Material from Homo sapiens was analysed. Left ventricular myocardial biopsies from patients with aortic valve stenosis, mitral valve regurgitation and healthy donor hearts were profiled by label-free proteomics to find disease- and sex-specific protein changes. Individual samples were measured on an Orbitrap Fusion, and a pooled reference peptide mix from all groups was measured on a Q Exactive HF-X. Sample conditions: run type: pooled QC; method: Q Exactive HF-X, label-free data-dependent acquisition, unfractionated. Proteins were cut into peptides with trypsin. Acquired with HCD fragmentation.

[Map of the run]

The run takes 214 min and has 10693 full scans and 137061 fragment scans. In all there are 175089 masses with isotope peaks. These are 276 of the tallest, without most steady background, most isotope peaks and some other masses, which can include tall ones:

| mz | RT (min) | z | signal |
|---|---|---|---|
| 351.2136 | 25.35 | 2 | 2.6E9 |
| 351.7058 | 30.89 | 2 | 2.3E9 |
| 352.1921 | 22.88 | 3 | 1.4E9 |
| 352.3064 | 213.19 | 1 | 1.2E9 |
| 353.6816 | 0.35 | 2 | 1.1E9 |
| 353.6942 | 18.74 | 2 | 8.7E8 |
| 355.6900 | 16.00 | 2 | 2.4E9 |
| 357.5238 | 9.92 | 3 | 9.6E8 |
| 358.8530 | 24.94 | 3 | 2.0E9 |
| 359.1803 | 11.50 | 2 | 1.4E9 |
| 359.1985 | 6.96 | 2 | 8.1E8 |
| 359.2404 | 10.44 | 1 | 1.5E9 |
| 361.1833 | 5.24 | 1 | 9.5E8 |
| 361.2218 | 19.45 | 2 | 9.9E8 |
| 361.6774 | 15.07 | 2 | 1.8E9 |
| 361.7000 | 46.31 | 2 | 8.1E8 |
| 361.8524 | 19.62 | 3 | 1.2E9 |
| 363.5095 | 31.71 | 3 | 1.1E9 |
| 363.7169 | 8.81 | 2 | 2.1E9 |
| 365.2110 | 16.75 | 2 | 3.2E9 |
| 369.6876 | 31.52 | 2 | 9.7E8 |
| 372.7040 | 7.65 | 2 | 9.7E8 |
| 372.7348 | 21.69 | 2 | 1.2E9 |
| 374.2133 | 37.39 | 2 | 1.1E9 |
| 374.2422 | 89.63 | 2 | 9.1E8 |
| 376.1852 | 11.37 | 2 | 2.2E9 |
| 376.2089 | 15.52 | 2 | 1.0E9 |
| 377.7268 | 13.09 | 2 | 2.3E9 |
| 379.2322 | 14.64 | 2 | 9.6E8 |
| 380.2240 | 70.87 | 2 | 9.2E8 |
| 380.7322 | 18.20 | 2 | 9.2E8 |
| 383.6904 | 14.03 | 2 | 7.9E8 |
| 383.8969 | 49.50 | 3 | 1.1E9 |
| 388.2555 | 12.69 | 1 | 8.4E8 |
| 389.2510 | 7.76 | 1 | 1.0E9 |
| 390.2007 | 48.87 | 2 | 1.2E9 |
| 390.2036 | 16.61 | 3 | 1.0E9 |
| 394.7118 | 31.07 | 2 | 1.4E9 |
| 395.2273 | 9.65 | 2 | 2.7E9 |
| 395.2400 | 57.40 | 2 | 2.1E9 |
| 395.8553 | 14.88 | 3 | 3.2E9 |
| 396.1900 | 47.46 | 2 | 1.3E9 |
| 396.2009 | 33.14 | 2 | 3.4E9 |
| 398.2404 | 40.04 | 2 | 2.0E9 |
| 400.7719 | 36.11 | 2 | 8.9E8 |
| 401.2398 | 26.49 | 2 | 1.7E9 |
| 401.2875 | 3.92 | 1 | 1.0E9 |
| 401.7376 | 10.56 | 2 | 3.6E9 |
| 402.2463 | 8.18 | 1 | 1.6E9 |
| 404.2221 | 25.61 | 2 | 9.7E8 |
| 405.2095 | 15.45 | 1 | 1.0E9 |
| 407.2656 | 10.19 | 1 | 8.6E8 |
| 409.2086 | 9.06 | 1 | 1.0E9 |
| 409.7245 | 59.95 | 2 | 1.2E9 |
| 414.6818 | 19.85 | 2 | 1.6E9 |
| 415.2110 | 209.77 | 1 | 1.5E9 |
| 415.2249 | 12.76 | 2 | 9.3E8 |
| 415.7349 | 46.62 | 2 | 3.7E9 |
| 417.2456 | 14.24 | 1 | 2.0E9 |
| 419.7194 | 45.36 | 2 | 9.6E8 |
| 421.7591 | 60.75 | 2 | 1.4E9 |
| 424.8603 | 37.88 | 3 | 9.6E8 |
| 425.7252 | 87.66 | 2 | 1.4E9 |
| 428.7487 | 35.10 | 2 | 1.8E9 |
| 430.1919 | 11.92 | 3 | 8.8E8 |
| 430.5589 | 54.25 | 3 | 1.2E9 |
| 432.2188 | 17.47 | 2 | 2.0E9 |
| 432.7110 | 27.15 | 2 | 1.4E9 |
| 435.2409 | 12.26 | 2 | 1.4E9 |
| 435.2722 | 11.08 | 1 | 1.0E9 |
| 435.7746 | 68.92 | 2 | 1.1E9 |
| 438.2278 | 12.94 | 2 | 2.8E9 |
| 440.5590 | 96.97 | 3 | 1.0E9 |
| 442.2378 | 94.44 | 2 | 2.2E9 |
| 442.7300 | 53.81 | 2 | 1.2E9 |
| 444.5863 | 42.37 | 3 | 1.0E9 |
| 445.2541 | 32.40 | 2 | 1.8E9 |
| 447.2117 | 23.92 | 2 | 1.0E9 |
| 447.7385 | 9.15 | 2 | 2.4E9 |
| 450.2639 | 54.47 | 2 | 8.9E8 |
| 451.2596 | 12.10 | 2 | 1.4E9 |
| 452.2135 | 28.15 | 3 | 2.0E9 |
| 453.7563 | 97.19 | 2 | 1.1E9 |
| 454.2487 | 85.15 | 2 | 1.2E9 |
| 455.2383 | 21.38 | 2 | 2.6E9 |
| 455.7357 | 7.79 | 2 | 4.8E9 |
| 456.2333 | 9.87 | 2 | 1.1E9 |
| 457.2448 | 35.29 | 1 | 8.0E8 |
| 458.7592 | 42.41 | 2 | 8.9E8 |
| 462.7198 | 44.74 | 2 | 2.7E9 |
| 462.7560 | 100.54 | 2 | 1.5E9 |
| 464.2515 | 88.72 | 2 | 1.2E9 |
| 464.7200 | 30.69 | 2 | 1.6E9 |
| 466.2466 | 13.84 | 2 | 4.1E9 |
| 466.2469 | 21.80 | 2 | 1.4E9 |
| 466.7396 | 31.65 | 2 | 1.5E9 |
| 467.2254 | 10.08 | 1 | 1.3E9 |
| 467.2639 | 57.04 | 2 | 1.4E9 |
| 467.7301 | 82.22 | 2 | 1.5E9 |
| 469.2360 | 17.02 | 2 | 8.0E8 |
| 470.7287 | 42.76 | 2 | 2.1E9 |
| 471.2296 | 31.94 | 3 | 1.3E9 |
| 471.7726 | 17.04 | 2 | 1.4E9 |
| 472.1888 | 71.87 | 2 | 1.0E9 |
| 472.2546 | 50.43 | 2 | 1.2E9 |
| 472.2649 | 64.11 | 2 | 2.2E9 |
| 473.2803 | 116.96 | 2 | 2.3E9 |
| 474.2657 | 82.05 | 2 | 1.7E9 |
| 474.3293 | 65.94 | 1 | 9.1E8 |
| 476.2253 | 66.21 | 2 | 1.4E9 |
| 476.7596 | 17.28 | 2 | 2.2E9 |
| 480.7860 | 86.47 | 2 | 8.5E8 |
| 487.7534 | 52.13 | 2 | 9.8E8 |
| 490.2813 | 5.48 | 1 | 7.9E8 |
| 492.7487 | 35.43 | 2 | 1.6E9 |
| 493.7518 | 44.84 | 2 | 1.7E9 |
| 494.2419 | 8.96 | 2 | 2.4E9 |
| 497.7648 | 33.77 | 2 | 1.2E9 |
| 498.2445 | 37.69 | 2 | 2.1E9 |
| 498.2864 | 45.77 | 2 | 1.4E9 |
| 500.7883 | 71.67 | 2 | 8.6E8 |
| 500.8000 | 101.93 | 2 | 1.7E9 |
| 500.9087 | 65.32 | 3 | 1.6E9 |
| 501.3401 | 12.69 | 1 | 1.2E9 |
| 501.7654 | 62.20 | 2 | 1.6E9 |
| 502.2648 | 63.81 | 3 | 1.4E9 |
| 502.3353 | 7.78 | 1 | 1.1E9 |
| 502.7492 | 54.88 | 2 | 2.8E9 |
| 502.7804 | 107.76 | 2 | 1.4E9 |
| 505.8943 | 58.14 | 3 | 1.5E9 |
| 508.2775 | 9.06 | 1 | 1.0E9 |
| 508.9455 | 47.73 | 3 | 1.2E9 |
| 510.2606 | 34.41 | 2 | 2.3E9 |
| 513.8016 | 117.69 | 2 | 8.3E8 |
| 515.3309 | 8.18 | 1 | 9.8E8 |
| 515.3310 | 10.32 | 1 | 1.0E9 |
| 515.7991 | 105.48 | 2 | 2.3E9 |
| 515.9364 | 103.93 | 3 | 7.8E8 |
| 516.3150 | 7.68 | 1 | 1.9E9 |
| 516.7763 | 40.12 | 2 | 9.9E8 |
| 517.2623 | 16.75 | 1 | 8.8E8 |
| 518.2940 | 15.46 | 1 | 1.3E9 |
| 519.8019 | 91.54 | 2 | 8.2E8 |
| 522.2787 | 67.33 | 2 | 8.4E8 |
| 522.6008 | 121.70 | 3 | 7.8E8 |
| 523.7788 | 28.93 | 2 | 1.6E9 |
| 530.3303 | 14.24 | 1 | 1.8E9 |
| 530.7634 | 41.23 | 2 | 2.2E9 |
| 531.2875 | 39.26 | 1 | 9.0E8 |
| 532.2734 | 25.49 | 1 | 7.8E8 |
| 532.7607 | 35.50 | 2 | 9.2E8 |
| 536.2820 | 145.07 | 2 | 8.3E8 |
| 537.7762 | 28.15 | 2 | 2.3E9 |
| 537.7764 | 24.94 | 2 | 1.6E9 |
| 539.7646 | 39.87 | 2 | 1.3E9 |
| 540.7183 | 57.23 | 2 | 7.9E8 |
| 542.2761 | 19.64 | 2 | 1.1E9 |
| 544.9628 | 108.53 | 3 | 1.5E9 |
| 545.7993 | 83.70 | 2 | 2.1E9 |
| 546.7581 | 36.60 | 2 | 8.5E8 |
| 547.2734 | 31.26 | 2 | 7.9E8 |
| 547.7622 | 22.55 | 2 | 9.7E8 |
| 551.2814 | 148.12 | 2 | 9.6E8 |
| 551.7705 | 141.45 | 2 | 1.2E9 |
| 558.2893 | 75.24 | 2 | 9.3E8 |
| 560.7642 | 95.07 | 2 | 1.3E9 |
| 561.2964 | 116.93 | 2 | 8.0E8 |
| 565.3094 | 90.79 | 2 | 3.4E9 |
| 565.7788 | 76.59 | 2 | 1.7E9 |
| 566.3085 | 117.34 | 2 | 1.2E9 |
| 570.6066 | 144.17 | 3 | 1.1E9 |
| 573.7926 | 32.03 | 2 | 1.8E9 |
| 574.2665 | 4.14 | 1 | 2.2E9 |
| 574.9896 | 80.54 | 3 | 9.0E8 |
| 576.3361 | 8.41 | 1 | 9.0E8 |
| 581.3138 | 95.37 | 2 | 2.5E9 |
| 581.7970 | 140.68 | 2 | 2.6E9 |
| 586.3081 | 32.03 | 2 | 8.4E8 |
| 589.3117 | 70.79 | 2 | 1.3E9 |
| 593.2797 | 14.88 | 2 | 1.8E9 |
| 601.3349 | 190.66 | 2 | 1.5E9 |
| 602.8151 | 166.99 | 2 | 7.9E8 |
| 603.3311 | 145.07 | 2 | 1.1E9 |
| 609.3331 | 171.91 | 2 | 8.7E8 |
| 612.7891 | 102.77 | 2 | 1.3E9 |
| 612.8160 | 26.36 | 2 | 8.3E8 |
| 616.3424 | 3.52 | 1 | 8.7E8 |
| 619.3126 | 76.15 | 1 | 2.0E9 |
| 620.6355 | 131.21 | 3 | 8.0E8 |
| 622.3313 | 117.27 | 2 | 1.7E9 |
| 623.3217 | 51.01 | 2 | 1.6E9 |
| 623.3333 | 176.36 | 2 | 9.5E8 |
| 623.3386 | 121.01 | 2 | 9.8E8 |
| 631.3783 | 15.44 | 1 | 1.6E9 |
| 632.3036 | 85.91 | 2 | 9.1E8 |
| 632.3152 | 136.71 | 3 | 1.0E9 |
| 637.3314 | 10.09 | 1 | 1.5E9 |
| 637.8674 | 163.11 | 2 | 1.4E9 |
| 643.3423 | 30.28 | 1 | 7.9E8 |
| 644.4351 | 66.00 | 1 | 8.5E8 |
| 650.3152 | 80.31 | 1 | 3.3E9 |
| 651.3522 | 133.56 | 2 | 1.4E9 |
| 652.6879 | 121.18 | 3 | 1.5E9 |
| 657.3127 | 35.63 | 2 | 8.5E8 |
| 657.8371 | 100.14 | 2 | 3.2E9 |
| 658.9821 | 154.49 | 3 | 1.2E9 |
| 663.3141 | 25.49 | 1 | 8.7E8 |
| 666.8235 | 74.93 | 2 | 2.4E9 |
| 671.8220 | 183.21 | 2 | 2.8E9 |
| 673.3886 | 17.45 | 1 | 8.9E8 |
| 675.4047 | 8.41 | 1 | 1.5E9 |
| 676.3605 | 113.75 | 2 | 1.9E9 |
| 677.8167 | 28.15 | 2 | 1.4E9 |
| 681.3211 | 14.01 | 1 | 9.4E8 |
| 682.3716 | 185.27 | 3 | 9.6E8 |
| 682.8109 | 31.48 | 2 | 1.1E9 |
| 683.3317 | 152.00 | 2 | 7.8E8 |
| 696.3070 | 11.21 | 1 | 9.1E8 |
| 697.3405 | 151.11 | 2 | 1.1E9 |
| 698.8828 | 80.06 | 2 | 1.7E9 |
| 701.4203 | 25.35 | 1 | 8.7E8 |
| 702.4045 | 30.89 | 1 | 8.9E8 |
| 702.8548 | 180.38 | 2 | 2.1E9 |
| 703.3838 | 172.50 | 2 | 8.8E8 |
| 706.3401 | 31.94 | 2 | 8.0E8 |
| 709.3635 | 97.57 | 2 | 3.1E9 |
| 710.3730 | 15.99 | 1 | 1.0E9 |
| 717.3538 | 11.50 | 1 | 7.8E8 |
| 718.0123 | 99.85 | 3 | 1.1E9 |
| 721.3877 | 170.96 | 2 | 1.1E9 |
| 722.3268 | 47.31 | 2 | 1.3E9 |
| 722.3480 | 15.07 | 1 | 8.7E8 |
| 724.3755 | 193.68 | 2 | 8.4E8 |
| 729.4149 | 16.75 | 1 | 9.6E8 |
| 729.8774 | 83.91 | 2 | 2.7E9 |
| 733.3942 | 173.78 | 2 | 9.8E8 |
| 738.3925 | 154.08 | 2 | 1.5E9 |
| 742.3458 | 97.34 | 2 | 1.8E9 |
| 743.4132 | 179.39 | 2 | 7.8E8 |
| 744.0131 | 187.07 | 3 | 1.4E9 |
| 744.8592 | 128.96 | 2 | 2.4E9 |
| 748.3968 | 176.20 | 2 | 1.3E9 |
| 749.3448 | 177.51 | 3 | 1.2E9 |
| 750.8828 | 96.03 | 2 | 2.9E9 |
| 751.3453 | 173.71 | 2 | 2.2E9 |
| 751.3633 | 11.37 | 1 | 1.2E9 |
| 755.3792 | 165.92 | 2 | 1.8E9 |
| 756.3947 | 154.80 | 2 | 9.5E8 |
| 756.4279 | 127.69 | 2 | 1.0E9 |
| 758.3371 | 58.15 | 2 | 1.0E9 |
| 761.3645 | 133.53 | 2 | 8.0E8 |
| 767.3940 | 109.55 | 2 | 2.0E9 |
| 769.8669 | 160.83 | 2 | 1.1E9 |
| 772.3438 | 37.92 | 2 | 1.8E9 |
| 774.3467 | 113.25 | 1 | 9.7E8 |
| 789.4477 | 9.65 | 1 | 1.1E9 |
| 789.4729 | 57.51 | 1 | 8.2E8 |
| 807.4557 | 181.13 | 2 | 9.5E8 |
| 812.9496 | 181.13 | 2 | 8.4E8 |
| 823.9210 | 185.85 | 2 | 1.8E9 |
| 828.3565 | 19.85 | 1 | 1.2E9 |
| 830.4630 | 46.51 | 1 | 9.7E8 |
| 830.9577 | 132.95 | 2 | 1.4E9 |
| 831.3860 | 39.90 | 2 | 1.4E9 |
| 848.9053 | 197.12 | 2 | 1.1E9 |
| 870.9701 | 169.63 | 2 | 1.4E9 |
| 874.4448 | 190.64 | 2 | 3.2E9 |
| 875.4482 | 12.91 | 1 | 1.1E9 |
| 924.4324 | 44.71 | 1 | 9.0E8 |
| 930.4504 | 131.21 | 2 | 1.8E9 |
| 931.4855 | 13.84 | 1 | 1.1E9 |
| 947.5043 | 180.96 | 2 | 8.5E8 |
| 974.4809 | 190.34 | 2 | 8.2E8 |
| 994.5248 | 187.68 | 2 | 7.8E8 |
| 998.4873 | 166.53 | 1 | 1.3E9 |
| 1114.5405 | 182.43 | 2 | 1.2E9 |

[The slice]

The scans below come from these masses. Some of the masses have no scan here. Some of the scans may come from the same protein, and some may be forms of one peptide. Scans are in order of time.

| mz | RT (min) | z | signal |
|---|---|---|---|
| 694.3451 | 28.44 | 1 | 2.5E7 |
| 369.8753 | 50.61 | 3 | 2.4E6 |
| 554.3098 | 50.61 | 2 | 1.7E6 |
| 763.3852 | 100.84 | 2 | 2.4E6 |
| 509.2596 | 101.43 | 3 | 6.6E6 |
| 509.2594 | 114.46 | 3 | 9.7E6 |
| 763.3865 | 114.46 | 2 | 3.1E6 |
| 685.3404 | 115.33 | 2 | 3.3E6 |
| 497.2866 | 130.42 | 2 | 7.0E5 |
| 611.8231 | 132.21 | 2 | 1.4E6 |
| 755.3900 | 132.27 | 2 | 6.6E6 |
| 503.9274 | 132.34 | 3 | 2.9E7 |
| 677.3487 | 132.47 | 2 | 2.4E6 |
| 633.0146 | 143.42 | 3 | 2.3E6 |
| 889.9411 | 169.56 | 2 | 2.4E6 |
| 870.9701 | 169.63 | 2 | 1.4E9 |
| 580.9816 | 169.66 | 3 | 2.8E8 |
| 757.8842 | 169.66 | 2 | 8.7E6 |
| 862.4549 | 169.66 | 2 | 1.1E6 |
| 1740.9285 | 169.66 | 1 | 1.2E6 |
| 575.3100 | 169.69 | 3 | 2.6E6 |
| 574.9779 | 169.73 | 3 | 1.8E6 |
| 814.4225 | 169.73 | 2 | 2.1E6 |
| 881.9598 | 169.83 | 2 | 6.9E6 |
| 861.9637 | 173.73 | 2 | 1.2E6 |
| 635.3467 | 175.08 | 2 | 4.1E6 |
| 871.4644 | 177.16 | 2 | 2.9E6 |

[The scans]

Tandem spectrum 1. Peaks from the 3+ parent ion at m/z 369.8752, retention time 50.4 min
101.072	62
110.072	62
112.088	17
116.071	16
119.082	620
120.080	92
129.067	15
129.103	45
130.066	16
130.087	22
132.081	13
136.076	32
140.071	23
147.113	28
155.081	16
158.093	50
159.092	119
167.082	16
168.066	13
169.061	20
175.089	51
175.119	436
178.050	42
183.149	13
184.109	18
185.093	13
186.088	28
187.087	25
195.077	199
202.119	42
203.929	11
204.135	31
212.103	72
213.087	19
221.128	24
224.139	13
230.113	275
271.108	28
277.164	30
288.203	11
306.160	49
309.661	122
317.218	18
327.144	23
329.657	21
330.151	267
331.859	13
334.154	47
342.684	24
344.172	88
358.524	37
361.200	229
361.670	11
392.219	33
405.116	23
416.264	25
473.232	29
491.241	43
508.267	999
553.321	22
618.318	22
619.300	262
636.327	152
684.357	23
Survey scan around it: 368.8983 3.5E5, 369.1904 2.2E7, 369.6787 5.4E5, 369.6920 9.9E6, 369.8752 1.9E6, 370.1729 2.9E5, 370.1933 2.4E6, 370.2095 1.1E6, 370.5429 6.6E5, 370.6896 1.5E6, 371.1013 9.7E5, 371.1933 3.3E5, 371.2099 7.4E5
Call: NPLVMHQLR 99%
Fragment annotation:
101.072 Q immonium
110.072 H immonium
112.088 R-17 immonium
158.093 y1-17
175.119 y1
184.109 a2
195.077 b2-17
212.103 b2
277.164 y4^2+
288.203 y2
331.859 y8^3+
342.684 y5^2+
392.219 y6^2+
416.264 y3
553.321 y4
684.357 y5

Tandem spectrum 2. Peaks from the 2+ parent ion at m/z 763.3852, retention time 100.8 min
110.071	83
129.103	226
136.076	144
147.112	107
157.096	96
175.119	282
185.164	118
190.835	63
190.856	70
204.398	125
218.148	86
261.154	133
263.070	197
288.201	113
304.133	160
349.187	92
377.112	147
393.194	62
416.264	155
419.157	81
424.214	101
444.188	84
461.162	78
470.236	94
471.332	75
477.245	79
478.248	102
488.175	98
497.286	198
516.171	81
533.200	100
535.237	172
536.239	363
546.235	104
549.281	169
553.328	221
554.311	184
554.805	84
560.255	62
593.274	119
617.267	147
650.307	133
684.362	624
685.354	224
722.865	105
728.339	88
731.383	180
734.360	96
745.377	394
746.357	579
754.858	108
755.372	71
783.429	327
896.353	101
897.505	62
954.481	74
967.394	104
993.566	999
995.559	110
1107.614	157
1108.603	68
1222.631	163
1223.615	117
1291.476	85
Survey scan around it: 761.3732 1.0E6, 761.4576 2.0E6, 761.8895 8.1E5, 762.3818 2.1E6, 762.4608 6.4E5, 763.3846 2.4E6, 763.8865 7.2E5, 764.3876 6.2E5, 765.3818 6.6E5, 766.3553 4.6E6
Against scan 1, this peptide measures about 418.15 Da heavier. The peaks in common include scan 1's y1, y2, y3, y4 and y5.
Call: GVM(+15.99)DNPLVMHQLR 99%
Fragment annotation:
110.071 H immonium
129.103 a2
157.096 b2
175.119 y1
263.070 internal-M(+15.99)D
288.201 y2
304.133 b3
377.112 internal-M(+15.99)DN
416.264 y3
419.157 b4
497.286 y8^2+
516.171 b5-17
533.200 b5
553.328 y4
554.311 y9^2+
684.362 y5
731.383 parent-64^2+
754.858 parent-17^2+
783.429 y6
993.566 y8
1107.614 y9
1222.631 y10

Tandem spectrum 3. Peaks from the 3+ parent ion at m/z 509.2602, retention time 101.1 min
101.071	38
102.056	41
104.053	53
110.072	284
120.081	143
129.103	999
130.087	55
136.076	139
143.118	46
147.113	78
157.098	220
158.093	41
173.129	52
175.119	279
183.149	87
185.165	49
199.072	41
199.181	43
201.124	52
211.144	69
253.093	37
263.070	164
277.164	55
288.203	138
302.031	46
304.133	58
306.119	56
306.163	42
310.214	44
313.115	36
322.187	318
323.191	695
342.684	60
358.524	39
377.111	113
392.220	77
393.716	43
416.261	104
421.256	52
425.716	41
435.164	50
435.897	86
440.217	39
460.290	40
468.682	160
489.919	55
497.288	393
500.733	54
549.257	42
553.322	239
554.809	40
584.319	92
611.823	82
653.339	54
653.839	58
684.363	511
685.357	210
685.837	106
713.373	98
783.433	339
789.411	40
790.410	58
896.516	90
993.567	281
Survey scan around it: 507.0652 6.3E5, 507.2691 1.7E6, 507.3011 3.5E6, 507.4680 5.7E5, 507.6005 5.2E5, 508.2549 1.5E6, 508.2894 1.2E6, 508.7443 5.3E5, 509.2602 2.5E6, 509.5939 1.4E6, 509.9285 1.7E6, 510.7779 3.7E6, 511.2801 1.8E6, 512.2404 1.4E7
The same neutral mass as scan 2, at another charge and at about the same time. The peaks in common include scan 2's y1, y2, y3, y4, y5, y6, y8 and y8^2+.
Call: GVM(+15.99)DNPLVMHQLR 99%
Fragment annotation:
101.071 Q immonium
104.053 M immonium
110.072 H immonium
129.103 a2
157.098 b2
158.093 y1-17
175.119 y1
183.149 internal-PL-28
211.144 internal-PL
263.070 internal-M(+15.99)D
277.164 y4^2+
288.203 y2
304.133 b3
310.214 internal-PLV
342.684 y5^2+
377.111 internal-M(+15.99)DN
392.220 y6^2+
416.261 y3
440.217 internal-DNPL
497.288 y8^2+
553.322 y4
611.823 y10^2+
684.363 y5
783.433 y6
896.516 y7
993.567 y8

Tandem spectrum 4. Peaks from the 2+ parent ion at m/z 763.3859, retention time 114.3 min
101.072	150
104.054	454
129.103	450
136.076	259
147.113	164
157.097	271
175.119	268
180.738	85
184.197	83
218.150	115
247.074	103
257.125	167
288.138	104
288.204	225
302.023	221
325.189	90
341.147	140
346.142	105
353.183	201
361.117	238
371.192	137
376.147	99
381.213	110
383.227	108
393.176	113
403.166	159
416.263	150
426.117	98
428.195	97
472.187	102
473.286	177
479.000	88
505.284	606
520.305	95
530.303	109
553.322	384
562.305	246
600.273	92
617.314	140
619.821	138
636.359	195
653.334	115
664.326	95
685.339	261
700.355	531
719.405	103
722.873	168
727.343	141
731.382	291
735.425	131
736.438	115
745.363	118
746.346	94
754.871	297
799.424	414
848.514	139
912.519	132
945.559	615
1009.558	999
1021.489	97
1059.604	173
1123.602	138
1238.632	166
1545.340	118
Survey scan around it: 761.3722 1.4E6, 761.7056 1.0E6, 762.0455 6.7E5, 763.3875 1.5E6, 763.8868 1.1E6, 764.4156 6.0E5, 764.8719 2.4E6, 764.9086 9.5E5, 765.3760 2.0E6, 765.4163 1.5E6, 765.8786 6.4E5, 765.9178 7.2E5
Same precursor as scan 2, but 14 min later. A modification may sit on another residue here, which would move the fragments between the two sites. The peaks in common include that scan's b2, y1, y2, y3 and y4.
Call: GVMDNPLVM(+15.99)HQLR 99%
Fragment annotation:
101.072 Q immonium
104.054 M immonium
129.103 a2
157.097 b2
175.119 y1
247.074 internal-MD
288.138 b3
288.204 y2
325.189 internal-NPL
346.142 internal-VMD
361.117 internal-MDN
403.166 b4
416.263 y3
473.286 y8-64^2+
505.284 y8^2+
530.303 y9-64^2+
553.322 y4
562.305 y9^2+
619.821 y10^2+
636.359 y5-64
685.339 y11^2+
700.355 y5
727.343 b7
731.382 parent-64^2+
735.425 y6-64
754.871 parent-17^2+
799.424 y6
848.514 y7-64
912.519 y7
945.559 y8-64
1009.558 y8
1059.604 y9-64
1123.602 y9
1238.632 y10

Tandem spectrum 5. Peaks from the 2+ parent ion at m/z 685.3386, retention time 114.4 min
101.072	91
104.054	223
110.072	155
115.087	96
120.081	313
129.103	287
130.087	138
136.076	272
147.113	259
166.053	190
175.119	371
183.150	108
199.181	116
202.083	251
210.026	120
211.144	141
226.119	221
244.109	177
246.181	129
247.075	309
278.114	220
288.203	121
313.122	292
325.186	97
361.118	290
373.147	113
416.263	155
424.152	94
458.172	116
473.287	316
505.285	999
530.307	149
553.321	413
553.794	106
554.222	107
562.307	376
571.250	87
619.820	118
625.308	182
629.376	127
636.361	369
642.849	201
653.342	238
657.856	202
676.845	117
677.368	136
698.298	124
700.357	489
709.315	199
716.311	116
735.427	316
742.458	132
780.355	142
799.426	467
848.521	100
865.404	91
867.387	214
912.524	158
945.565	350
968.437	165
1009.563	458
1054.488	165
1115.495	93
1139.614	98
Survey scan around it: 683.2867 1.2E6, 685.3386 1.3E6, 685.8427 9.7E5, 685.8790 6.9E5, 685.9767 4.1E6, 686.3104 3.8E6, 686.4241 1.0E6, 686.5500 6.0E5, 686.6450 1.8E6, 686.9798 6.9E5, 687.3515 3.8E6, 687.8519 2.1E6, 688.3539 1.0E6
Relative to scan 2, this peptide measures about 156.09 Da lighter. Shared peaks include that scan's y1, y2, y3 and y4.
Call: MDNPLVM(+15.99)HQLR 99%
Fragment annotation:
101.072 Q immonium
104.054 M immonium
110.072 H immonium
175.119 y1
183.150 internal-PL-28
211.144 internal-PL
247.075 b2
288.203 y2
325.186 internal-NPL
361.118 b3
416.263 y3
458.172 b4
473.287 y8-64^2+
505.285 y8^2+
530.307 y9-64^2+
553.321 y4
553.794 y9-17^2+
562.307 y9^2+
571.250 b5
619.820 y10^2+
636.361 y5-64
653.342 parent-64^2+
700.357 y5
735.427 y6-64
799.426 y6
945.565 y8-64
1009.563 y8

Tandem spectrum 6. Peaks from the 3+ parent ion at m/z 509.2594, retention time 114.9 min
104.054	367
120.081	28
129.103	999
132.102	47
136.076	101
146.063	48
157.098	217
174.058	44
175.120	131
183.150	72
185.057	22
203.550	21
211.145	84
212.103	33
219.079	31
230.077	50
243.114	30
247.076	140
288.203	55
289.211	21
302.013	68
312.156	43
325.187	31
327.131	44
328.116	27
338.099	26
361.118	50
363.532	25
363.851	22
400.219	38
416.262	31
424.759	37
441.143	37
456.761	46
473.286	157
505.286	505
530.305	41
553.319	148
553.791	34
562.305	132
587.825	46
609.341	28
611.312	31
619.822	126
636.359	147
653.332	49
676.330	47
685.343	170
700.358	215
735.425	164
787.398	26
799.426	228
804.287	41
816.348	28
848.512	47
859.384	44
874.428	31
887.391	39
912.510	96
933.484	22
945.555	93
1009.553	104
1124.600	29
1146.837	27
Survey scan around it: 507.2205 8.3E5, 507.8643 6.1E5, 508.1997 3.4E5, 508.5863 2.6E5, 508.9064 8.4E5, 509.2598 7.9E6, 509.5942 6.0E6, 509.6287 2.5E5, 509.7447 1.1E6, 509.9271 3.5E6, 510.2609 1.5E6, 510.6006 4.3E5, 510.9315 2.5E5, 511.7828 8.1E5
The same neutral mass as scan 2, at another charge, but 14 min later. A modification may sit on another residue here, which would move the fragments between the two sites. Recurring here: scan 2's b2, y1, y2, y3 and y4.
Call: GVMDNPLVM(+15.99)HQLR 99%
Fragment annotation:
104.054 M immonium
129.103 a2
157.098 b2
175.120 y1
183.150 internal-PL-28
211.145 internal-PL
212.103 internal-NP
219.079 internal-MD-28
230.077 internal-DN
247.076 internal-MD
288.203 y2
325.187 internal-NPL
327.131 internal-DNP
361.118 internal-MDN
400.219 y6^2+
416.262 y3
424.759 y7-64^2+
456.761 y7^2+
473.286 y8-64^2+
505.286 y8^2+
530.305 y9-64^2+
553.319 y4
553.791 y9-17^2+
562.305 y9^2+
587.825 y10-64^2+
611.312 y10-17^2+
619.822 y10^2+
636.359 y5-64
676.330 b12^2+
685.343 y11^2+
700.358 y5
735.425 y6-64
799.426 y6
848.512 y7-64
912.510 y7
1009.553 y8

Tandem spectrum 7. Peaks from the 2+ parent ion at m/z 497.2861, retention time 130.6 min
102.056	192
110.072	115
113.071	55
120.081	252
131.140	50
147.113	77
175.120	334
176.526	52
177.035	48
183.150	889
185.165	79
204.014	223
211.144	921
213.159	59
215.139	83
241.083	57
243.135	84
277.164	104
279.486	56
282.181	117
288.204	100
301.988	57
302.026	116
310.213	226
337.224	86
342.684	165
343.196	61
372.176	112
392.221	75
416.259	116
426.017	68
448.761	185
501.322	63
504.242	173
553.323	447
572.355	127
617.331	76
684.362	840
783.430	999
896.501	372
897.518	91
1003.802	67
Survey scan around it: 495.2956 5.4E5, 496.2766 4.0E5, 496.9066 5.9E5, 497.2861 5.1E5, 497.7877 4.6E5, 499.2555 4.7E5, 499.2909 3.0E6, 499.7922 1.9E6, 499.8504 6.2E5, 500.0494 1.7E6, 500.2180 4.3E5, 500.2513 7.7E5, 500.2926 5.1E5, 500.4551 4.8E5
Compared with scan 1, this peptide measures about 114.05 Da lighter. Shared peaks include that scan's y1, y2, y3, y4, y4^2+, y5, y5^2+ and y6^2+.
Call: PLVMHQLR 99%
Fragment annotation:
110.072 H immonium
175.120 y1
183.150 a2
185.165 internal-LV-28
211.144 b2
213.159 internal-LV
277.164 y4^2+
288.204 y2
310.213 b3
342.684 y5^2+
392.221 y6^2+
416.259 y3
448.761 y7^2+
553.323 y4
684.362 y5
783.430 y6

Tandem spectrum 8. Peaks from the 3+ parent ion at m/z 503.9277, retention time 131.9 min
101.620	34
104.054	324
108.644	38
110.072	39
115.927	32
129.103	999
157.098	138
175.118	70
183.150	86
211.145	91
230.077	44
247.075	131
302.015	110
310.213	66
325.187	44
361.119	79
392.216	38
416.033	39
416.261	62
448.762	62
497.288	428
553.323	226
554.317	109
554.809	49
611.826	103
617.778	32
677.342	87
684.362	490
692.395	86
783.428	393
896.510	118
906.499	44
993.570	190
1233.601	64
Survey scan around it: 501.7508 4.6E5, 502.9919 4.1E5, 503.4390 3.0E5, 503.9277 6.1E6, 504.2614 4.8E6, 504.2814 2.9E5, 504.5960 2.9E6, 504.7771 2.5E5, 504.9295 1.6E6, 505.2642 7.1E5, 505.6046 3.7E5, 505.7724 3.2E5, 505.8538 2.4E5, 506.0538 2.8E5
Against scan 2, the neutral mass is about 15.99 Da lighter. The peaks in common include scan 2's y1, y3, y4, y5, y6, y8, y8^2+ and y9^2+.
Call: GVMDNPLVMHQLR 99%
Fragment annotation:
104.054 M immonium
110.072 H immonium
129.103 a2
157.098 b2
175.118 y1
183.150 internal-PL-28
211.145 internal-PL
230.077 internal-DN
247.075 internal-MD
310.213 internal-PLV
325.187 internal-NPL
361.119 internal-MDN
392.216 y6^2+
416.261 y3
448.762 y7^2+
497.288 y8^2+
553.323 y4
554.317 y9^2+
611.826 y10^2+
677.342 y11^2+
684.362 y5
783.428 y6
896.510 y7
993.570 y8

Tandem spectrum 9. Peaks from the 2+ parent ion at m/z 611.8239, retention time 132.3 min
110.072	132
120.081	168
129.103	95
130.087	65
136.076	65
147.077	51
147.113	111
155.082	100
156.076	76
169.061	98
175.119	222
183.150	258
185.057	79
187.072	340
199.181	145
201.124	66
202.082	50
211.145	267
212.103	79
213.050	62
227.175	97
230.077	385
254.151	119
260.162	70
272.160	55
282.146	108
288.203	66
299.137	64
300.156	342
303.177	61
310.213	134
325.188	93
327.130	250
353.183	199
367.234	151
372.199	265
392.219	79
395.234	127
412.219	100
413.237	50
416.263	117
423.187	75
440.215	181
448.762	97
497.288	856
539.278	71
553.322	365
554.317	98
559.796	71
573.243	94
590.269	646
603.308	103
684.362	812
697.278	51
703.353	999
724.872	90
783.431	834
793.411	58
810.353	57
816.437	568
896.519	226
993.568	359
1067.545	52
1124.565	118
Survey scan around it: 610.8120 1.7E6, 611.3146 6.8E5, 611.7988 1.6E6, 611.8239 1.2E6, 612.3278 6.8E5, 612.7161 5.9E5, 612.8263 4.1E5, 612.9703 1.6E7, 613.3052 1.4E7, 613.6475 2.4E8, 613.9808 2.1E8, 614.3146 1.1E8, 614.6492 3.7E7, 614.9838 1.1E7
Compared with scan 1, the neutral mass is about 115.03 Da heavier. Shared peaks include that scan's y1, y2, y3, y4, y5 and y6^2+. Shifted by that mass: that scan's b2 to 327.130 (b3 here).
Call: DNPLVMHQLR 99%
Fragment annotation:
110.072 H immonium
175.119 y1
183.150 internal-PL-28
202.082 a2
211.145 internal-PL
212.103 internal-NP
213.050 b2-17
230.077 b2
288.203 y2
299.137 a3
310.213 internal-PLV
325.188 internal-NPL
327.130 b3
392.219 y6^2+
412.219 a4
416.263 y3
423.187 b4-17
440.215 b4
448.762 y7^2+
497.288 y8^2+
539.278 b5
553.322 y4
603.308 parent-17^2+
684.362 y5
783.431 y6
896.519 y7
993.568 y8

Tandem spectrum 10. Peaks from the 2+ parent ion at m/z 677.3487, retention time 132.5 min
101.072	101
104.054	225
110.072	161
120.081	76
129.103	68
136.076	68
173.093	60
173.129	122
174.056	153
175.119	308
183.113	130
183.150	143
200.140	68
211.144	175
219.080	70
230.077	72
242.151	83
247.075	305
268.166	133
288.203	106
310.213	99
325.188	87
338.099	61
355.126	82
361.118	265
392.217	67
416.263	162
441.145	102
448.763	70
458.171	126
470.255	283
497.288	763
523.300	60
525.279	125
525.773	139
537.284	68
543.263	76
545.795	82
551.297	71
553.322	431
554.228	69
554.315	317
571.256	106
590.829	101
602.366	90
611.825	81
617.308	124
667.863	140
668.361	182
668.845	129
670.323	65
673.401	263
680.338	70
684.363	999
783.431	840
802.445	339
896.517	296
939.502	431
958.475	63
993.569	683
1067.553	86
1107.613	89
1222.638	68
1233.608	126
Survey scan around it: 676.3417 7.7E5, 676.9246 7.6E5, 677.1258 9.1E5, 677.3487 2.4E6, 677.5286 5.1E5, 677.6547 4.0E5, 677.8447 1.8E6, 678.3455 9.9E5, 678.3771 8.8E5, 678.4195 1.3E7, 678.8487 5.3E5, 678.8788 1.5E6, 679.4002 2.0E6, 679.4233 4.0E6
Against scan 5, the neutral mass is about 15.98 Da lighter. Shared peaks include scan 5's b2, b3, b4, b5, y1, y2, y3 and y4. Shifted by that mass, divided by the ion's charge: scan 5's y5 to 684.363, y6 to 783.431, y8 to 993.569, y8^2+ to 497.288, y9^2+ to 554.315.
Call: MDNPLVMHQLR 90%
Fragment annotation:
101.072 Q immonium
104.054 M immonium
110.072 H immonium
175.119 y1
183.150 internal-PL-28
211.144 internal-PL
219.080 a2
230.077 internal-DN
242.151 internal-QL
247.075 b2
288.203 y2
310.213 internal-PLV
325.188 internal-NPL
361.118 b3
392.217 y6^2+
416.263 y3
441.145 b4-17
448.763 y7^2+
458.171 b4
497.288 y8^2+
543.263 a5
545.795 y9-17^2+
553.322 y4
554.228 b5-17
554.315 y9^2+
571.256 b5
611.825 y10^2+
670.323 b6
684.363 y5
783.431 y6
896.517 y7
993.569 y8
1107.613 y9
1222.638 y10

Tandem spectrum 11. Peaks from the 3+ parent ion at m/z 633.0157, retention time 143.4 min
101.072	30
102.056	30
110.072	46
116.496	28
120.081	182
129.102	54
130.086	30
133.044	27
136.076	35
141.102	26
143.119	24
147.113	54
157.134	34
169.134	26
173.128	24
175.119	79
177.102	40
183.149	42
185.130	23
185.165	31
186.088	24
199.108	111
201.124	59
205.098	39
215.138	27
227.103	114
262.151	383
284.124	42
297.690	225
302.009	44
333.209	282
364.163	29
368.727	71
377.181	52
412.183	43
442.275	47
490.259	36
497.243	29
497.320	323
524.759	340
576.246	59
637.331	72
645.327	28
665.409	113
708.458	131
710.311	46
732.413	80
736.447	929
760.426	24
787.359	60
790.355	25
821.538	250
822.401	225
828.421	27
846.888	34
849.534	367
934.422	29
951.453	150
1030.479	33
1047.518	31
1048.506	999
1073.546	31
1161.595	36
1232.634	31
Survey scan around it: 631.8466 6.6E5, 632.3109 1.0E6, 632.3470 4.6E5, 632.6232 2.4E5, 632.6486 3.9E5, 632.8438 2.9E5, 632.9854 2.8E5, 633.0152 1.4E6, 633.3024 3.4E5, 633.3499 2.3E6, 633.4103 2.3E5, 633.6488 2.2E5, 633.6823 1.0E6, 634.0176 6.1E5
Call: RILNPAAIPEGQFIDSR 99%
Fragment annotation:
101.072 Q immonium
102.056 E immonium
120.081 F immonium
157.134 internal-AI-28
175.119 y1
185.130 internal-AI
186.088 internal-GQ
199.108 internal-PE-28
227.103 internal-PE
262.151 y2
284.124 internal-PEG
297.690 b5^2+
333.209 b6^2+
368.727 b7^2+
377.181 y3
412.183 internal-PEGQ
490.259 y4
497.320 b4
524.759 y9^2+
637.331 y5
665.409 b6
736.447 b7
821.538 a8
849.534 b8
934.422 y8-17
951.453 y8
1048.506 y9
1161.595 y10
1232.634 y11

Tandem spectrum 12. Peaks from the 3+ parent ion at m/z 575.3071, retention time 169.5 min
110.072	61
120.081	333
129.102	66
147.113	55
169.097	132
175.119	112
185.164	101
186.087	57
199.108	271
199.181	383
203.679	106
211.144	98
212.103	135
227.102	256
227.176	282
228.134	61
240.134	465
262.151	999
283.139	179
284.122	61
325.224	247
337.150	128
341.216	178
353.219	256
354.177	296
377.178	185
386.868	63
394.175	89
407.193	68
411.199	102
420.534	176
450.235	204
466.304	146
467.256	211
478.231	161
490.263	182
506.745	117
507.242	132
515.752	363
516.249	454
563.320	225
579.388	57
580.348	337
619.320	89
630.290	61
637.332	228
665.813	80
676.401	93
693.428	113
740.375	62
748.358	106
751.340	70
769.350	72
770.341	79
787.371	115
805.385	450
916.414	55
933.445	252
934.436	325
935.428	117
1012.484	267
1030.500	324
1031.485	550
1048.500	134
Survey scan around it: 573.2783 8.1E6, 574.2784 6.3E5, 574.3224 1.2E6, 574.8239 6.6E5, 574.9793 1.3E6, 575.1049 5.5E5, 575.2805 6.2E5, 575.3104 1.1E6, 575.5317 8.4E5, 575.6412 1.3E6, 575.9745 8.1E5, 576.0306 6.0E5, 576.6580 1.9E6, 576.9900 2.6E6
Relative to scan 11, this peptide measures about 173.13 Da lighter. Shared peaks include scan 11's y1, y2, y3, y4 and y5.
Call: ILNPAAIPEGQ(-17.03)FIDSR 75%; else none of these 25%
Fragment annotation:
120.081 F immonium
169.097 internal-PA
175.119 y1
199.108 internal-PE-28
199.181 a2
211.144 internal-IP
212.103 internal-NP
227.102 internal-PE
227.176 b2
228.134 internal-LN
240.134 internal-PAA
262.151 y2
283.139 internal-NPA
284.122 internal-PEG
341.216 b3
353.219 internal-PAAI
354.177 internal-NPAA
377.178 y3
490.263 y4
507.242 y9-18^2+
516.249 y9^2+
563.320 b6-17
580.348 b6
619.320 y5-18
637.332 y5
676.401 b7-17
693.428 b7
740.375 y14-18^2+
748.358 y6
787.371 y7-18
805.385 y7
916.414 y8-18
934.436 y8
1031.485 y9

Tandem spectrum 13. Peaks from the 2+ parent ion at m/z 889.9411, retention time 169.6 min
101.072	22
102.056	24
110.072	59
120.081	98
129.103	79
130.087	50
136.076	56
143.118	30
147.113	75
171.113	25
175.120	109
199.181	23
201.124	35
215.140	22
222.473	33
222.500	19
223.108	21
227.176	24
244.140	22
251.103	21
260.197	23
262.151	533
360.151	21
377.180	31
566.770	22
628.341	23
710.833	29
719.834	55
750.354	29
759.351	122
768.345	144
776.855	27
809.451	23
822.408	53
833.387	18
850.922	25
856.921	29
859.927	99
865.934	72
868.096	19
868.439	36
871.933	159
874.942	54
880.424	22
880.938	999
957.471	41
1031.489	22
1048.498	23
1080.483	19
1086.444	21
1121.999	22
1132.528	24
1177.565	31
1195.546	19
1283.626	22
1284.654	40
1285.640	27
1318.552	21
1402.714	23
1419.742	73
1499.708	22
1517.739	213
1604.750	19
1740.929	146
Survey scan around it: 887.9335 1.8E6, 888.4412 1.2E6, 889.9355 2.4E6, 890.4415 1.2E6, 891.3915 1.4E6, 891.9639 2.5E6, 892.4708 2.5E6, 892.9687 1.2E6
Compared with scan 11, the neutral mass is about 118.16 Da lighter. The peaks in common include that scan's y1, y2 and y3.
Call: ILNPAAIPEGQFIDSR, carrying a calcium ion in place of two protons (+37.947 Da) at an undetermined site 90%
Fragment annotation:
101.072 Q immonium
120.081 F immonium
175.120 y1
199.181 a2
227.176 b2
244.140 y2-18
262.151 y2
360.151 y3-17
377.180 y3
710.833 y13-18^2+
719.834 y13^2+
768.345 y14-17^2+
776.855 y14^2+
822.408 y7
833.387 y15^2+
880.938 parent-18^2+
957.471 b9
1086.444 y9
1402.714 b13
1499.708 b14-18
1517.739 b14
1604.750 b15

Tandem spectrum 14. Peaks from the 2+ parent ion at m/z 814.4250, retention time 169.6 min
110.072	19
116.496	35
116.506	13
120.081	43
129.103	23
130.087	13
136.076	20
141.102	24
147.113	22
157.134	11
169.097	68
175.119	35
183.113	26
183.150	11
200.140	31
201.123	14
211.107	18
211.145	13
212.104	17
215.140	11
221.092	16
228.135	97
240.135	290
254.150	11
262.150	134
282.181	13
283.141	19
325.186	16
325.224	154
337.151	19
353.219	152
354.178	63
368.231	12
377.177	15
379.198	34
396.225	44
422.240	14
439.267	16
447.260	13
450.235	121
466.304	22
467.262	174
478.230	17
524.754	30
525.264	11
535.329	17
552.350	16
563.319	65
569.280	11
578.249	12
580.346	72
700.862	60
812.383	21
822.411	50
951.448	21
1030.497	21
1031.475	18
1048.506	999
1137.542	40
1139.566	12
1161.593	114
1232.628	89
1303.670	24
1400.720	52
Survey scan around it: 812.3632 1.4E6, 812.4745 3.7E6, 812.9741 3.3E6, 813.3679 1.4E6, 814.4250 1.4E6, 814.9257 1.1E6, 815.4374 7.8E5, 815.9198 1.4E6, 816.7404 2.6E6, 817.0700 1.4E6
Against scan 11, this peptide measures about 269.19 Da lighter. The peaks in common include scan 11's y1, y2, y3, y8, y9, y9^2+, y10 and y11. Shifted by that mass: that scan's b4 to 228.135 (b2 here), b6 to 396.225 (b4 here), b7 to 467.262 (b5 here), b8 to 580.346 (b6 here).
Call: LNPAAIPEGQFIDSR 98%
Fragment annotation:
120.081 F immonium
141.102 internal-PA-28
169.097 internal-PA
175.119 y1
183.150 internal-IP-28
200.140 a2
211.107 b2-17
211.145 internal-IP
212.104 internal-NP
228.135 b2
240.135 internal-PAA
262.150 y2
282.181 internal-AIP
283.141 internal-NPA
325.186 b3
353.219 internal-PAAI
354.178 internal-NPAA
368.231 a4
377.177 y3
379.198 b4-17
396.225 b4
439.267 a5
450.235 b5-17
467.262 b5
524.754 y9^2+
552.350 a6
563.319 b6-17
580.346 b6
700.862 y13^2+
822.411 y7
951.448 y8
1030.497 y9-18
1031.475 y9-17
1048.506 y9
1161.593 y10
1232.628 y11
1303.670 y12
1400.720 y13

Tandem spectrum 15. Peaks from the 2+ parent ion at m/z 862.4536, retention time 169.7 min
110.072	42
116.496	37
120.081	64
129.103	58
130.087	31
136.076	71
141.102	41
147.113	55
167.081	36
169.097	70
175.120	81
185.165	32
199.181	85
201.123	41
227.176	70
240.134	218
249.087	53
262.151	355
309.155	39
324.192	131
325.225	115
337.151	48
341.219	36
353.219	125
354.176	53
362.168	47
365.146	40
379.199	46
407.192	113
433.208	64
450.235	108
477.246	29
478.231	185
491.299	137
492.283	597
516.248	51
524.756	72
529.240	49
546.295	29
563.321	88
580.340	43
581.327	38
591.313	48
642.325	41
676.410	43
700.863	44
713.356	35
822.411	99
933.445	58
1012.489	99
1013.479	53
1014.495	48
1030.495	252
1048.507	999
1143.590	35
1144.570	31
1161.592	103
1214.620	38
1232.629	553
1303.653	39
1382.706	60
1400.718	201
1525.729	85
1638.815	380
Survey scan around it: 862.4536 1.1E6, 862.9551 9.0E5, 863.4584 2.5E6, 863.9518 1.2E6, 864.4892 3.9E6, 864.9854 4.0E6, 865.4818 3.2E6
Compared with scan 13, this peptide measures about 54.97 Da lighter. Recurring here: scan 13's b2, y1, y2 and y7.
Call: ILN(-17.03)PAAIPEGQFIDSR 90%
Fragment annotation:
120.081 F immonium
141.102 internal-PA-28
169.097 internal-PA
175.120 y1
199.181 a2
227.176 b2
240.134 internal-PAA
262.151 y2
324.192 b3
337.151 internal-N(-17.03)PAA
353.219 internal-PAAI
379.199 internal-LN(-17.03)PA
492.283 b5
516.248 y9-17^2+
524.756 y9^2+
546.295 b6-17
563.321 b6
676.410 b7
700.863 y13^2+
822.411 y7
933.445 y8-18
1030.495 y9-18
1048.507 y9
1143.590 y10-18
1144.570 y10-17
1161.592 y10
1214.620 y11-18
1232.629 y11
1382.706 y13-18
1400.718 y13

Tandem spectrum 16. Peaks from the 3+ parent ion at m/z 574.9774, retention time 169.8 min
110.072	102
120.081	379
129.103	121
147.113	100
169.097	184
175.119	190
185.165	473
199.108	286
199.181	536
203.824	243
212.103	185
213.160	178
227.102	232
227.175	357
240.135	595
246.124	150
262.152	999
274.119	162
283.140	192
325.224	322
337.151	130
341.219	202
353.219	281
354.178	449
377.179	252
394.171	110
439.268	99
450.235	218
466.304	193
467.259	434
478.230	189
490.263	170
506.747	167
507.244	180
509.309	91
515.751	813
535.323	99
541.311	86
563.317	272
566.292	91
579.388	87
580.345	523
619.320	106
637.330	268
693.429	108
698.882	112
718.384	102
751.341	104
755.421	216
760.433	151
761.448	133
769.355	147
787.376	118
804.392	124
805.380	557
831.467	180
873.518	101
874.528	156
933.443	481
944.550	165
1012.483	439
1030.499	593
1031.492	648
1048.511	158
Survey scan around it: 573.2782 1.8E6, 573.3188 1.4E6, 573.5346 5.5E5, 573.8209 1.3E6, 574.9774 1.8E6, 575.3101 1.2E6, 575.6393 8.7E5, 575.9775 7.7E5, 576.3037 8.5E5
Call: no confident match

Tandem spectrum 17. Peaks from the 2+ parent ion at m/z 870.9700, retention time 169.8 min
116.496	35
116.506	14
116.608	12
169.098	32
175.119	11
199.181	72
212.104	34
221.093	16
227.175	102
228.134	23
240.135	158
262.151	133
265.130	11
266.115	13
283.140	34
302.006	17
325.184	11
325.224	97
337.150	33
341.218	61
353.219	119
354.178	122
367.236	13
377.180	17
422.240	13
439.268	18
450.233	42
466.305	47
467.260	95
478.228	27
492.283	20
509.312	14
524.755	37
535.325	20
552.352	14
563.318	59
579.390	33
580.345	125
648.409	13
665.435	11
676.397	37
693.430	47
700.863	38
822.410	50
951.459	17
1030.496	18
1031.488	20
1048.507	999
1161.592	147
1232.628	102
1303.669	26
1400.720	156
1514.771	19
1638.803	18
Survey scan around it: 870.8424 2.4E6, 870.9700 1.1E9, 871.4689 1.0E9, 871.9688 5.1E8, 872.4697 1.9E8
Against scan 15, this peptide measures about 17.03 Da heavier. Shared peaks include that scan's y2, y7, y9, y9^2+, y10, y11, y13 and y13^2+. Moved by the same mass: that scan's b3 to 341.218, b5 to 509.312, b6 to 580.345, b7 to 693.430.
Call: ILNPAAIPEGQFIDSR 99%
Fragment annotation:
169.098 internal-PA
175.119 y1
199.181 a2
212.104 internal-NP
227.175 b2
228.134 internal-LN
240.135 internal-PAA
262.151 y2
283.140 internal-NPA
341.218 b3
353.219 internal-PAAI
354.178 internal-NPAA
377.180 y3
492.283 b5-17
509.312 b5
524.755 y9^2+
552.352 a6
563.318 b6-17
580.345 b6
665.435 a7
676.397 b7-17
693.430 b7
700.863 y13^2+
822.410 y7
951.459 y8
1030.496 y9-18
1031.488 y9-17
1048.507 y9
1161.592 y10
1232.628 y11
1303.669 y12
1400.720 y13
1514.771 y14

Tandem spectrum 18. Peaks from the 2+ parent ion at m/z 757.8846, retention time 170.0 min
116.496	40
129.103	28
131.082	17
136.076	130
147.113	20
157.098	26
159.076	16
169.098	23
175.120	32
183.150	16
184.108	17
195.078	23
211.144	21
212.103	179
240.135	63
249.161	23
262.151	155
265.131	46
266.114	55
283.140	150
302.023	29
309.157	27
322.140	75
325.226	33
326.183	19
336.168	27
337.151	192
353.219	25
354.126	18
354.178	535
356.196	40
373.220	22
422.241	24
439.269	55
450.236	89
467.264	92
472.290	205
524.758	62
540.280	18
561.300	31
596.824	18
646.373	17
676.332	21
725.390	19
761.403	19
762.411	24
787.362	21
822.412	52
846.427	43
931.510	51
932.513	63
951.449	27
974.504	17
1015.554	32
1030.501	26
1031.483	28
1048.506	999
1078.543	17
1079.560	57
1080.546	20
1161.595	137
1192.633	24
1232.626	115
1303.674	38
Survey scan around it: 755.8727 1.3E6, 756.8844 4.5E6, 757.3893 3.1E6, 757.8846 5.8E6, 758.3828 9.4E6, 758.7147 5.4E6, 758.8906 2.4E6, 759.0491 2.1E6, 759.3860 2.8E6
Compared with scan 14, this peptide measures about 113.08 Da lighter. Shared peaks include that scan's y2, y7, y8, y9, y9^2+, y10, y11 and y12. Shifted by that mass: scan 14's b3 to 212.103 (b2 here), b4 to 283.140 (b3 here), b5 to 354.178 (b4 here), b6 to 467.264 (b5 here).
Call: NPAAIPEGQFIDSR 99%
Fragment annotation:
169.098 internal-PA
175.120 y1
183.150 internal-IP-28
184.108 a2
195.078 b2-17
211.144 internal-IP
212.103 b2
240.135 internal-PAA
262.151 y2
265.131 b3-18
266.114 b3-17
283.140 b3
326.183 a4
336.168 b4-18
337.151 b4-17
353.219 internal-PAAI
354.178 b4
439.269 a5
450.236 b5-17
467.264 b5
524.758 y9^2+
676.332 b7-17
822.412 y7
951.449 y8
1030.501 y9-18
1031.483 y9-17
1048.506 y9
1161.595 y10
1232.626 y11
1303.674 y12

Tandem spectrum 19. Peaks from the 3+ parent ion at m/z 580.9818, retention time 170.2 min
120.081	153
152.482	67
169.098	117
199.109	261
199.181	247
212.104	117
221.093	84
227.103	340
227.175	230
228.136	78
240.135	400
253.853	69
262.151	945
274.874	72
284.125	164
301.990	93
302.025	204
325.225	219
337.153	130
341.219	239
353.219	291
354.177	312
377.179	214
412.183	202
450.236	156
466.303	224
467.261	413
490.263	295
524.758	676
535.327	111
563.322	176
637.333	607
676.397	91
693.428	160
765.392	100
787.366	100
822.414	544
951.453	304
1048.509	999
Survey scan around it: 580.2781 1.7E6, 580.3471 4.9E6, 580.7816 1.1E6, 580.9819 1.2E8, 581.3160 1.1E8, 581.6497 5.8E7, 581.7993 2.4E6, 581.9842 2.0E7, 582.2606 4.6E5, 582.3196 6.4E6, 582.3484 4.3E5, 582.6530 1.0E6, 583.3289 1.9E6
Same neutral mass as scan 17, at another charge and at about the same time. Shared peaks include scan 17's b3, b7, y2, y3, y7, y8, y9 and y9^2+.
Call: ILNPAAIPEGQFIDSR 99%
Fragment annotation:
120.081 F immonium
169.098 internal-PA
199.109 internal-PE-28
199.181 a2
212.104 internal-NP
227.103 internal-PE
227.175 b2
228.136 internal-LN
240.135 internal-PAA
262.151 y2
284.125 internal-PEG
341.219 b3
353.219 internal-PAAI
354.177 internal-NPAA
377.179 y3
412.183 internal-PEGQ
490.263 y4
524.758 y9^2+
563.322 b6-17
637.333 y5
693.428 b7
765.392 y6
822.414 y7
951.453 y8
1048.509 y9

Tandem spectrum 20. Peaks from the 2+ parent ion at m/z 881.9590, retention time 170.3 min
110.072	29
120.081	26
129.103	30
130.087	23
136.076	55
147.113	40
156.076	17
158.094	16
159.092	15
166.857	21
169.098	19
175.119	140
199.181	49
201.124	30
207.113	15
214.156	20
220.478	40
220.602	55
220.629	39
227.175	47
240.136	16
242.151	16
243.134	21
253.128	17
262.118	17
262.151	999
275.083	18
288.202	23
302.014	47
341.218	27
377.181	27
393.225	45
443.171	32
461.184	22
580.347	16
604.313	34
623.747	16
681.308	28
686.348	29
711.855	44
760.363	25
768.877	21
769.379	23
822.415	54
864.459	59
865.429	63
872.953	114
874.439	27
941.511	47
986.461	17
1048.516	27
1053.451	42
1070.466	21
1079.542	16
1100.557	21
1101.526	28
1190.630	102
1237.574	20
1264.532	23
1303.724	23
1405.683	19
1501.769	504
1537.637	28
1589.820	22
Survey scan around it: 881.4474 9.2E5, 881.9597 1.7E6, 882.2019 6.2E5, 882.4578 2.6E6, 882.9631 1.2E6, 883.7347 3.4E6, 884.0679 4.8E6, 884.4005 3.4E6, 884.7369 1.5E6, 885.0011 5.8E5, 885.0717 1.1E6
Call: ILNPAAIPEGQFIDSR with a sodium ion in place of a proton (+21.982 Da) (unlocalised) 40%; else none of these 60%
Fragment annotation:
120.081 F immonium
158.094 y1-17
169.098 internal-PA
175.119 y1
199.181 a2
227.175 b2
240.136 internal-PAA
262.151 y2
341.218 b3
377.181 y3
580.347 b6
711.855 y13^2+
760.363 y14-17^2+
768.877 y14^2+
769.379 y14^2+ M+1
822.415 y7
872.953 parent-18^2+
941.511 b9
1405.683 y13-17
1501.769 b14

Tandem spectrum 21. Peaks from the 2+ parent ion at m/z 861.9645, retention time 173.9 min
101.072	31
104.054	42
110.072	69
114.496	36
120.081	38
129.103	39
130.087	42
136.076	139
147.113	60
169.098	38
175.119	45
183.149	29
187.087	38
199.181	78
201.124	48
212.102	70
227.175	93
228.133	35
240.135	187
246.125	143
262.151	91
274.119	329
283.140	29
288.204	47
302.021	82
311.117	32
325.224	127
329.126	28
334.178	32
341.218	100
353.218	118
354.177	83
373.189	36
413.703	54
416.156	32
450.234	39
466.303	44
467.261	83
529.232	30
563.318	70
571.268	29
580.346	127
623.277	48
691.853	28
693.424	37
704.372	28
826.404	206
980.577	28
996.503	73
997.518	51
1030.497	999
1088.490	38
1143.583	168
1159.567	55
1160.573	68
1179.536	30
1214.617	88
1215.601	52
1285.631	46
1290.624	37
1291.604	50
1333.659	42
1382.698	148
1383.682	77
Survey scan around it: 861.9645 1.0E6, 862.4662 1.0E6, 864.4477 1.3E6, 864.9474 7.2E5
Compared with scan 19, the neutral mass is about 18.01 Da lighter. Shared peaks include scan 19's b2, b3, b7 and y2. Shifted by that mass: scan 19's y9 to 1030.497.
Call: ILNPAAIPEGQFID(-18.01)SR 60%; else ILNPAAIPE(-18.01)GQFIDSR 25%; else none of these 15%
Too few site-determining ions to place the modification firmly.
Fragment annotation for the leading candidate:
101.072 Q immonium
120.081 F immonium
169.098 internal-PA
175.119 y1
199.181 a2
212.102 internal-NP
227.175 b2
228.133 internal-LN
240.135 internal-PAA
262.151 y2
283.140 internal-NPA
341.218 b3
353.218 internal-PAAI
354.177 internal-NPAA
563.318 b6-17
580.346 b6
691.853 y13^2+
693.424 b7
1030.497 y9
1143.583 y10
1214.617 y11
1382.698 y13

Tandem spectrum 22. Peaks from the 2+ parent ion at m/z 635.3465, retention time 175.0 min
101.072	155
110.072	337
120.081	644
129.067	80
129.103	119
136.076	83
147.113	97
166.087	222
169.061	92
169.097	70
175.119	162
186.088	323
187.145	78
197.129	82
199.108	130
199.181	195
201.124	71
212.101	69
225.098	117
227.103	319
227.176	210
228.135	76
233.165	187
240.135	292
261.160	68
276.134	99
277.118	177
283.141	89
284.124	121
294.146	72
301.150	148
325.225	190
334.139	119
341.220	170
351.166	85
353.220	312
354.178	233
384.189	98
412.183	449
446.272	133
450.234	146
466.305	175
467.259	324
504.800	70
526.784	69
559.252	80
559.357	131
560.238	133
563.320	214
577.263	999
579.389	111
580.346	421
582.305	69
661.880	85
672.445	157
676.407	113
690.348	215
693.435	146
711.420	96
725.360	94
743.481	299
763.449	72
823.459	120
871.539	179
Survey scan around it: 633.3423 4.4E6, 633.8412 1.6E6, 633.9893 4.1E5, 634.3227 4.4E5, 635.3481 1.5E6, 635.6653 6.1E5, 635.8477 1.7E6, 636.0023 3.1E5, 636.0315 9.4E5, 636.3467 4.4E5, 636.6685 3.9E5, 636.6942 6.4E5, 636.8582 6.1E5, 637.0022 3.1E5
Compared with scan 19, this peptide measures about 471.25 Da lighter. Recurring here: that scan's b2, b3 and b7. Shifted by that mass: that scan's y5 to 166.087 (y1 here), y6 to 294.146 (y2 here), y7 to 351.166 (y3 here), y9 to 577.263 (y5 here).
Call: ILNPAAIPEGQF 99%
Fragment annotation:
101.072 Q immonium
120.081 F immonium
166.087 y1
199.181 a2
227.176 b2
240.135 internal-PAA
276.134 y2-18
277.118 y2-17
283.141 internal-NPA
284.124 internal-PEG
294.146 y2
334.139 y3-17
341.220 b3
351.166 y3
353.220 internal-PAAI
354.178 internal-NPAA
412.183 internal-PEGQ
559.252 y5-18
560.238 y5-17
563.320 b6-17
577.263 y5
580.346 b6
676.407 b7-17
690.348 y6
693.435 b7

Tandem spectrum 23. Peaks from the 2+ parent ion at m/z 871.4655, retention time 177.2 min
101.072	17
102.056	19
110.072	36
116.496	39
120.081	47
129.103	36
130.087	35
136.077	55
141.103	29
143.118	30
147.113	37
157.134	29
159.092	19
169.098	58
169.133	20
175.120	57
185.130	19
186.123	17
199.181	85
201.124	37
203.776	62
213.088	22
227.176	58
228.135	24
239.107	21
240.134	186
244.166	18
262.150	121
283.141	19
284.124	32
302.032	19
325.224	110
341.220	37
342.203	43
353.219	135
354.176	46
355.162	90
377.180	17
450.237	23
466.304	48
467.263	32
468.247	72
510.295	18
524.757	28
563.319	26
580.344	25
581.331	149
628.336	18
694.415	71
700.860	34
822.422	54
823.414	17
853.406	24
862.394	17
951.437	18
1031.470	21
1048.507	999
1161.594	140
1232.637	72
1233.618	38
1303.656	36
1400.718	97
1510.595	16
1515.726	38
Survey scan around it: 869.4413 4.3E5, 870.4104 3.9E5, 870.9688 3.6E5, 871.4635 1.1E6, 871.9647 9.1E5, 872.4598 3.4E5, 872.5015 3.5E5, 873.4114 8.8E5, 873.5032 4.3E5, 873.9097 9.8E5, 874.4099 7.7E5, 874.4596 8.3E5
Relative to scan 17, this peptide measures about 0.99 Da heavier. Recurring here: that scan's y7, y9, y9^2+, y10, y11, y12, y13 and y13^2+. Moved by the same mass: scan 17's b3 to 342.203, b5 to 510.295, b6 to 581.331, b7 to 694.415.
Call: ILN(+0.98)PAAIPEGQFIDSR 99%
Fragment annotation:
101.072 Q immonium
102.056 E immonium
120.081 F immonium
141.103 internal-PA-28
157.134 internal-AI-28
169.098 internal-PA
175.120 y1
185.130 internal-AI
199.181 a2
213.088 internal-N(+0.98)P
227.176 b2
240.134 internal-PAA
262.150 y2
284.124 internal-N(+0.98)PA
342.203 b3
353.219 internal-PAAI
355.162 internal-N(+0.98)PAA
377.180 y3
510.295 b5
524.757 y9^2+
563.319 b6-18
581.331 b6
694.415 b7
700.860 y13^2+
822.422 y7
1031.470 y9-17
1048.507 y9
1161.594 y10
1232.637 y11
1303.656 y12
1400.718 y13
1515.726 y14

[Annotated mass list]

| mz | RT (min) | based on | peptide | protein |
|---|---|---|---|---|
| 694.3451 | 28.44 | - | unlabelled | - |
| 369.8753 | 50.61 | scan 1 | NPLVMHQLR | MYH7 (or a close relative) |
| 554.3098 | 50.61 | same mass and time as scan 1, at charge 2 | NPLVMHQLR | MYH7 (or a close relative) |
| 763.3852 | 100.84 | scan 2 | GVM(+15.99)DNPLVMHQLR | MYH7 (or a close relative) |
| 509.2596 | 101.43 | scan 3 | GVM(+15.99)DNPLVMHQLR | MYH7 (or a close relative) |
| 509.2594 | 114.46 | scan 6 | GVMDNPLVM(+15.99)HQLR | MYH7 (or a close relative) |
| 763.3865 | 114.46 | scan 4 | GVMDNPLVM(+15.99)HQLR | MYH7 (or a close relative) |
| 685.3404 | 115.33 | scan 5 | MDNPLVM(+15.99)HQLR | MYH7 (or a close relative) |
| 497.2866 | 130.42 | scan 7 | PLVMHQLR | MYH7 (or a close relative) |
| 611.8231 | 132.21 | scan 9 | DNPLVMHQLR | MYH7 (or a close relative) |
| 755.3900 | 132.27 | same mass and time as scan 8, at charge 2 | GVMDNPLVMHQLR | MYH7 (or a close relative) |
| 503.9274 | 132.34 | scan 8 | GVMDNPLVMHQLR | MYH7 (or a close relative) |
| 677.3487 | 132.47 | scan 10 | MDNPLVMHQLR | MYH7 (or a close relative) |
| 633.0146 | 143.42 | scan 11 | RILNPAAIPEGQFIDSR | MYH7 |
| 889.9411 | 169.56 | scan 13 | ILNPAAIPEGQFIDSR with a calcium ion in place of two protons (+37.947 Da) (unlocalised) | MYH7 |
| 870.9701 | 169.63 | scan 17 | ILNPAAIPEGQFIDSR | MYH7 |
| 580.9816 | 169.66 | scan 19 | ILNPAAIPEGQFIDSR | MYH7 |
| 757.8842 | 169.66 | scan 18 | NPAAIPEGQFIDSR | MYH7 |
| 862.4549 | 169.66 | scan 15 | ILN(-17.03)PAAIPEGQFIDSR | MYH7 |
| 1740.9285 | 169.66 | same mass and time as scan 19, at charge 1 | ILNPAAIPEGQFIDSR | MYH7 |
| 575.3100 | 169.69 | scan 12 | ILNPAAIPEGQ(-17.03)FIDSR (uncertain) | MYH7, if the peptide is right |
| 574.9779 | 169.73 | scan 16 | unlabelled | - |
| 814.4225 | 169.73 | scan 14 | LNPAAIPEGQFIDSR | MYH7 |
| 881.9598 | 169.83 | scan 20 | ILNPAAIPEGQFIDSR with a sodium ion in place of a proton (+21.982 Da); the site is not settled (only a guess) | MYH7, if the peptide is right |
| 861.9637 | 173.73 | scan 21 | ILNPAAIPEGQFID(-18.01)SR (site uncertain) | MYH7 |
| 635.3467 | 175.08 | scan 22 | ILNPAAIPEGQF | MYH7 |
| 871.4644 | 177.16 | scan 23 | ILN(+0.98)PAAIPEGQFIDSR | MYH7 |

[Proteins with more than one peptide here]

- Scans 1, 2, 3, 4, 5, 6, 7, 8, 9, 10, 11, 13, 14, 15, 17, 18, 19, 21, 22 and 23: 10 peptides of Myosin-7 (MYH7, P12883). These scans cover residues 682-694 and 723-739 of its 1935 residues. 5 of the peptides could also come from a close relative. Scans 12 and 20 may belong here too.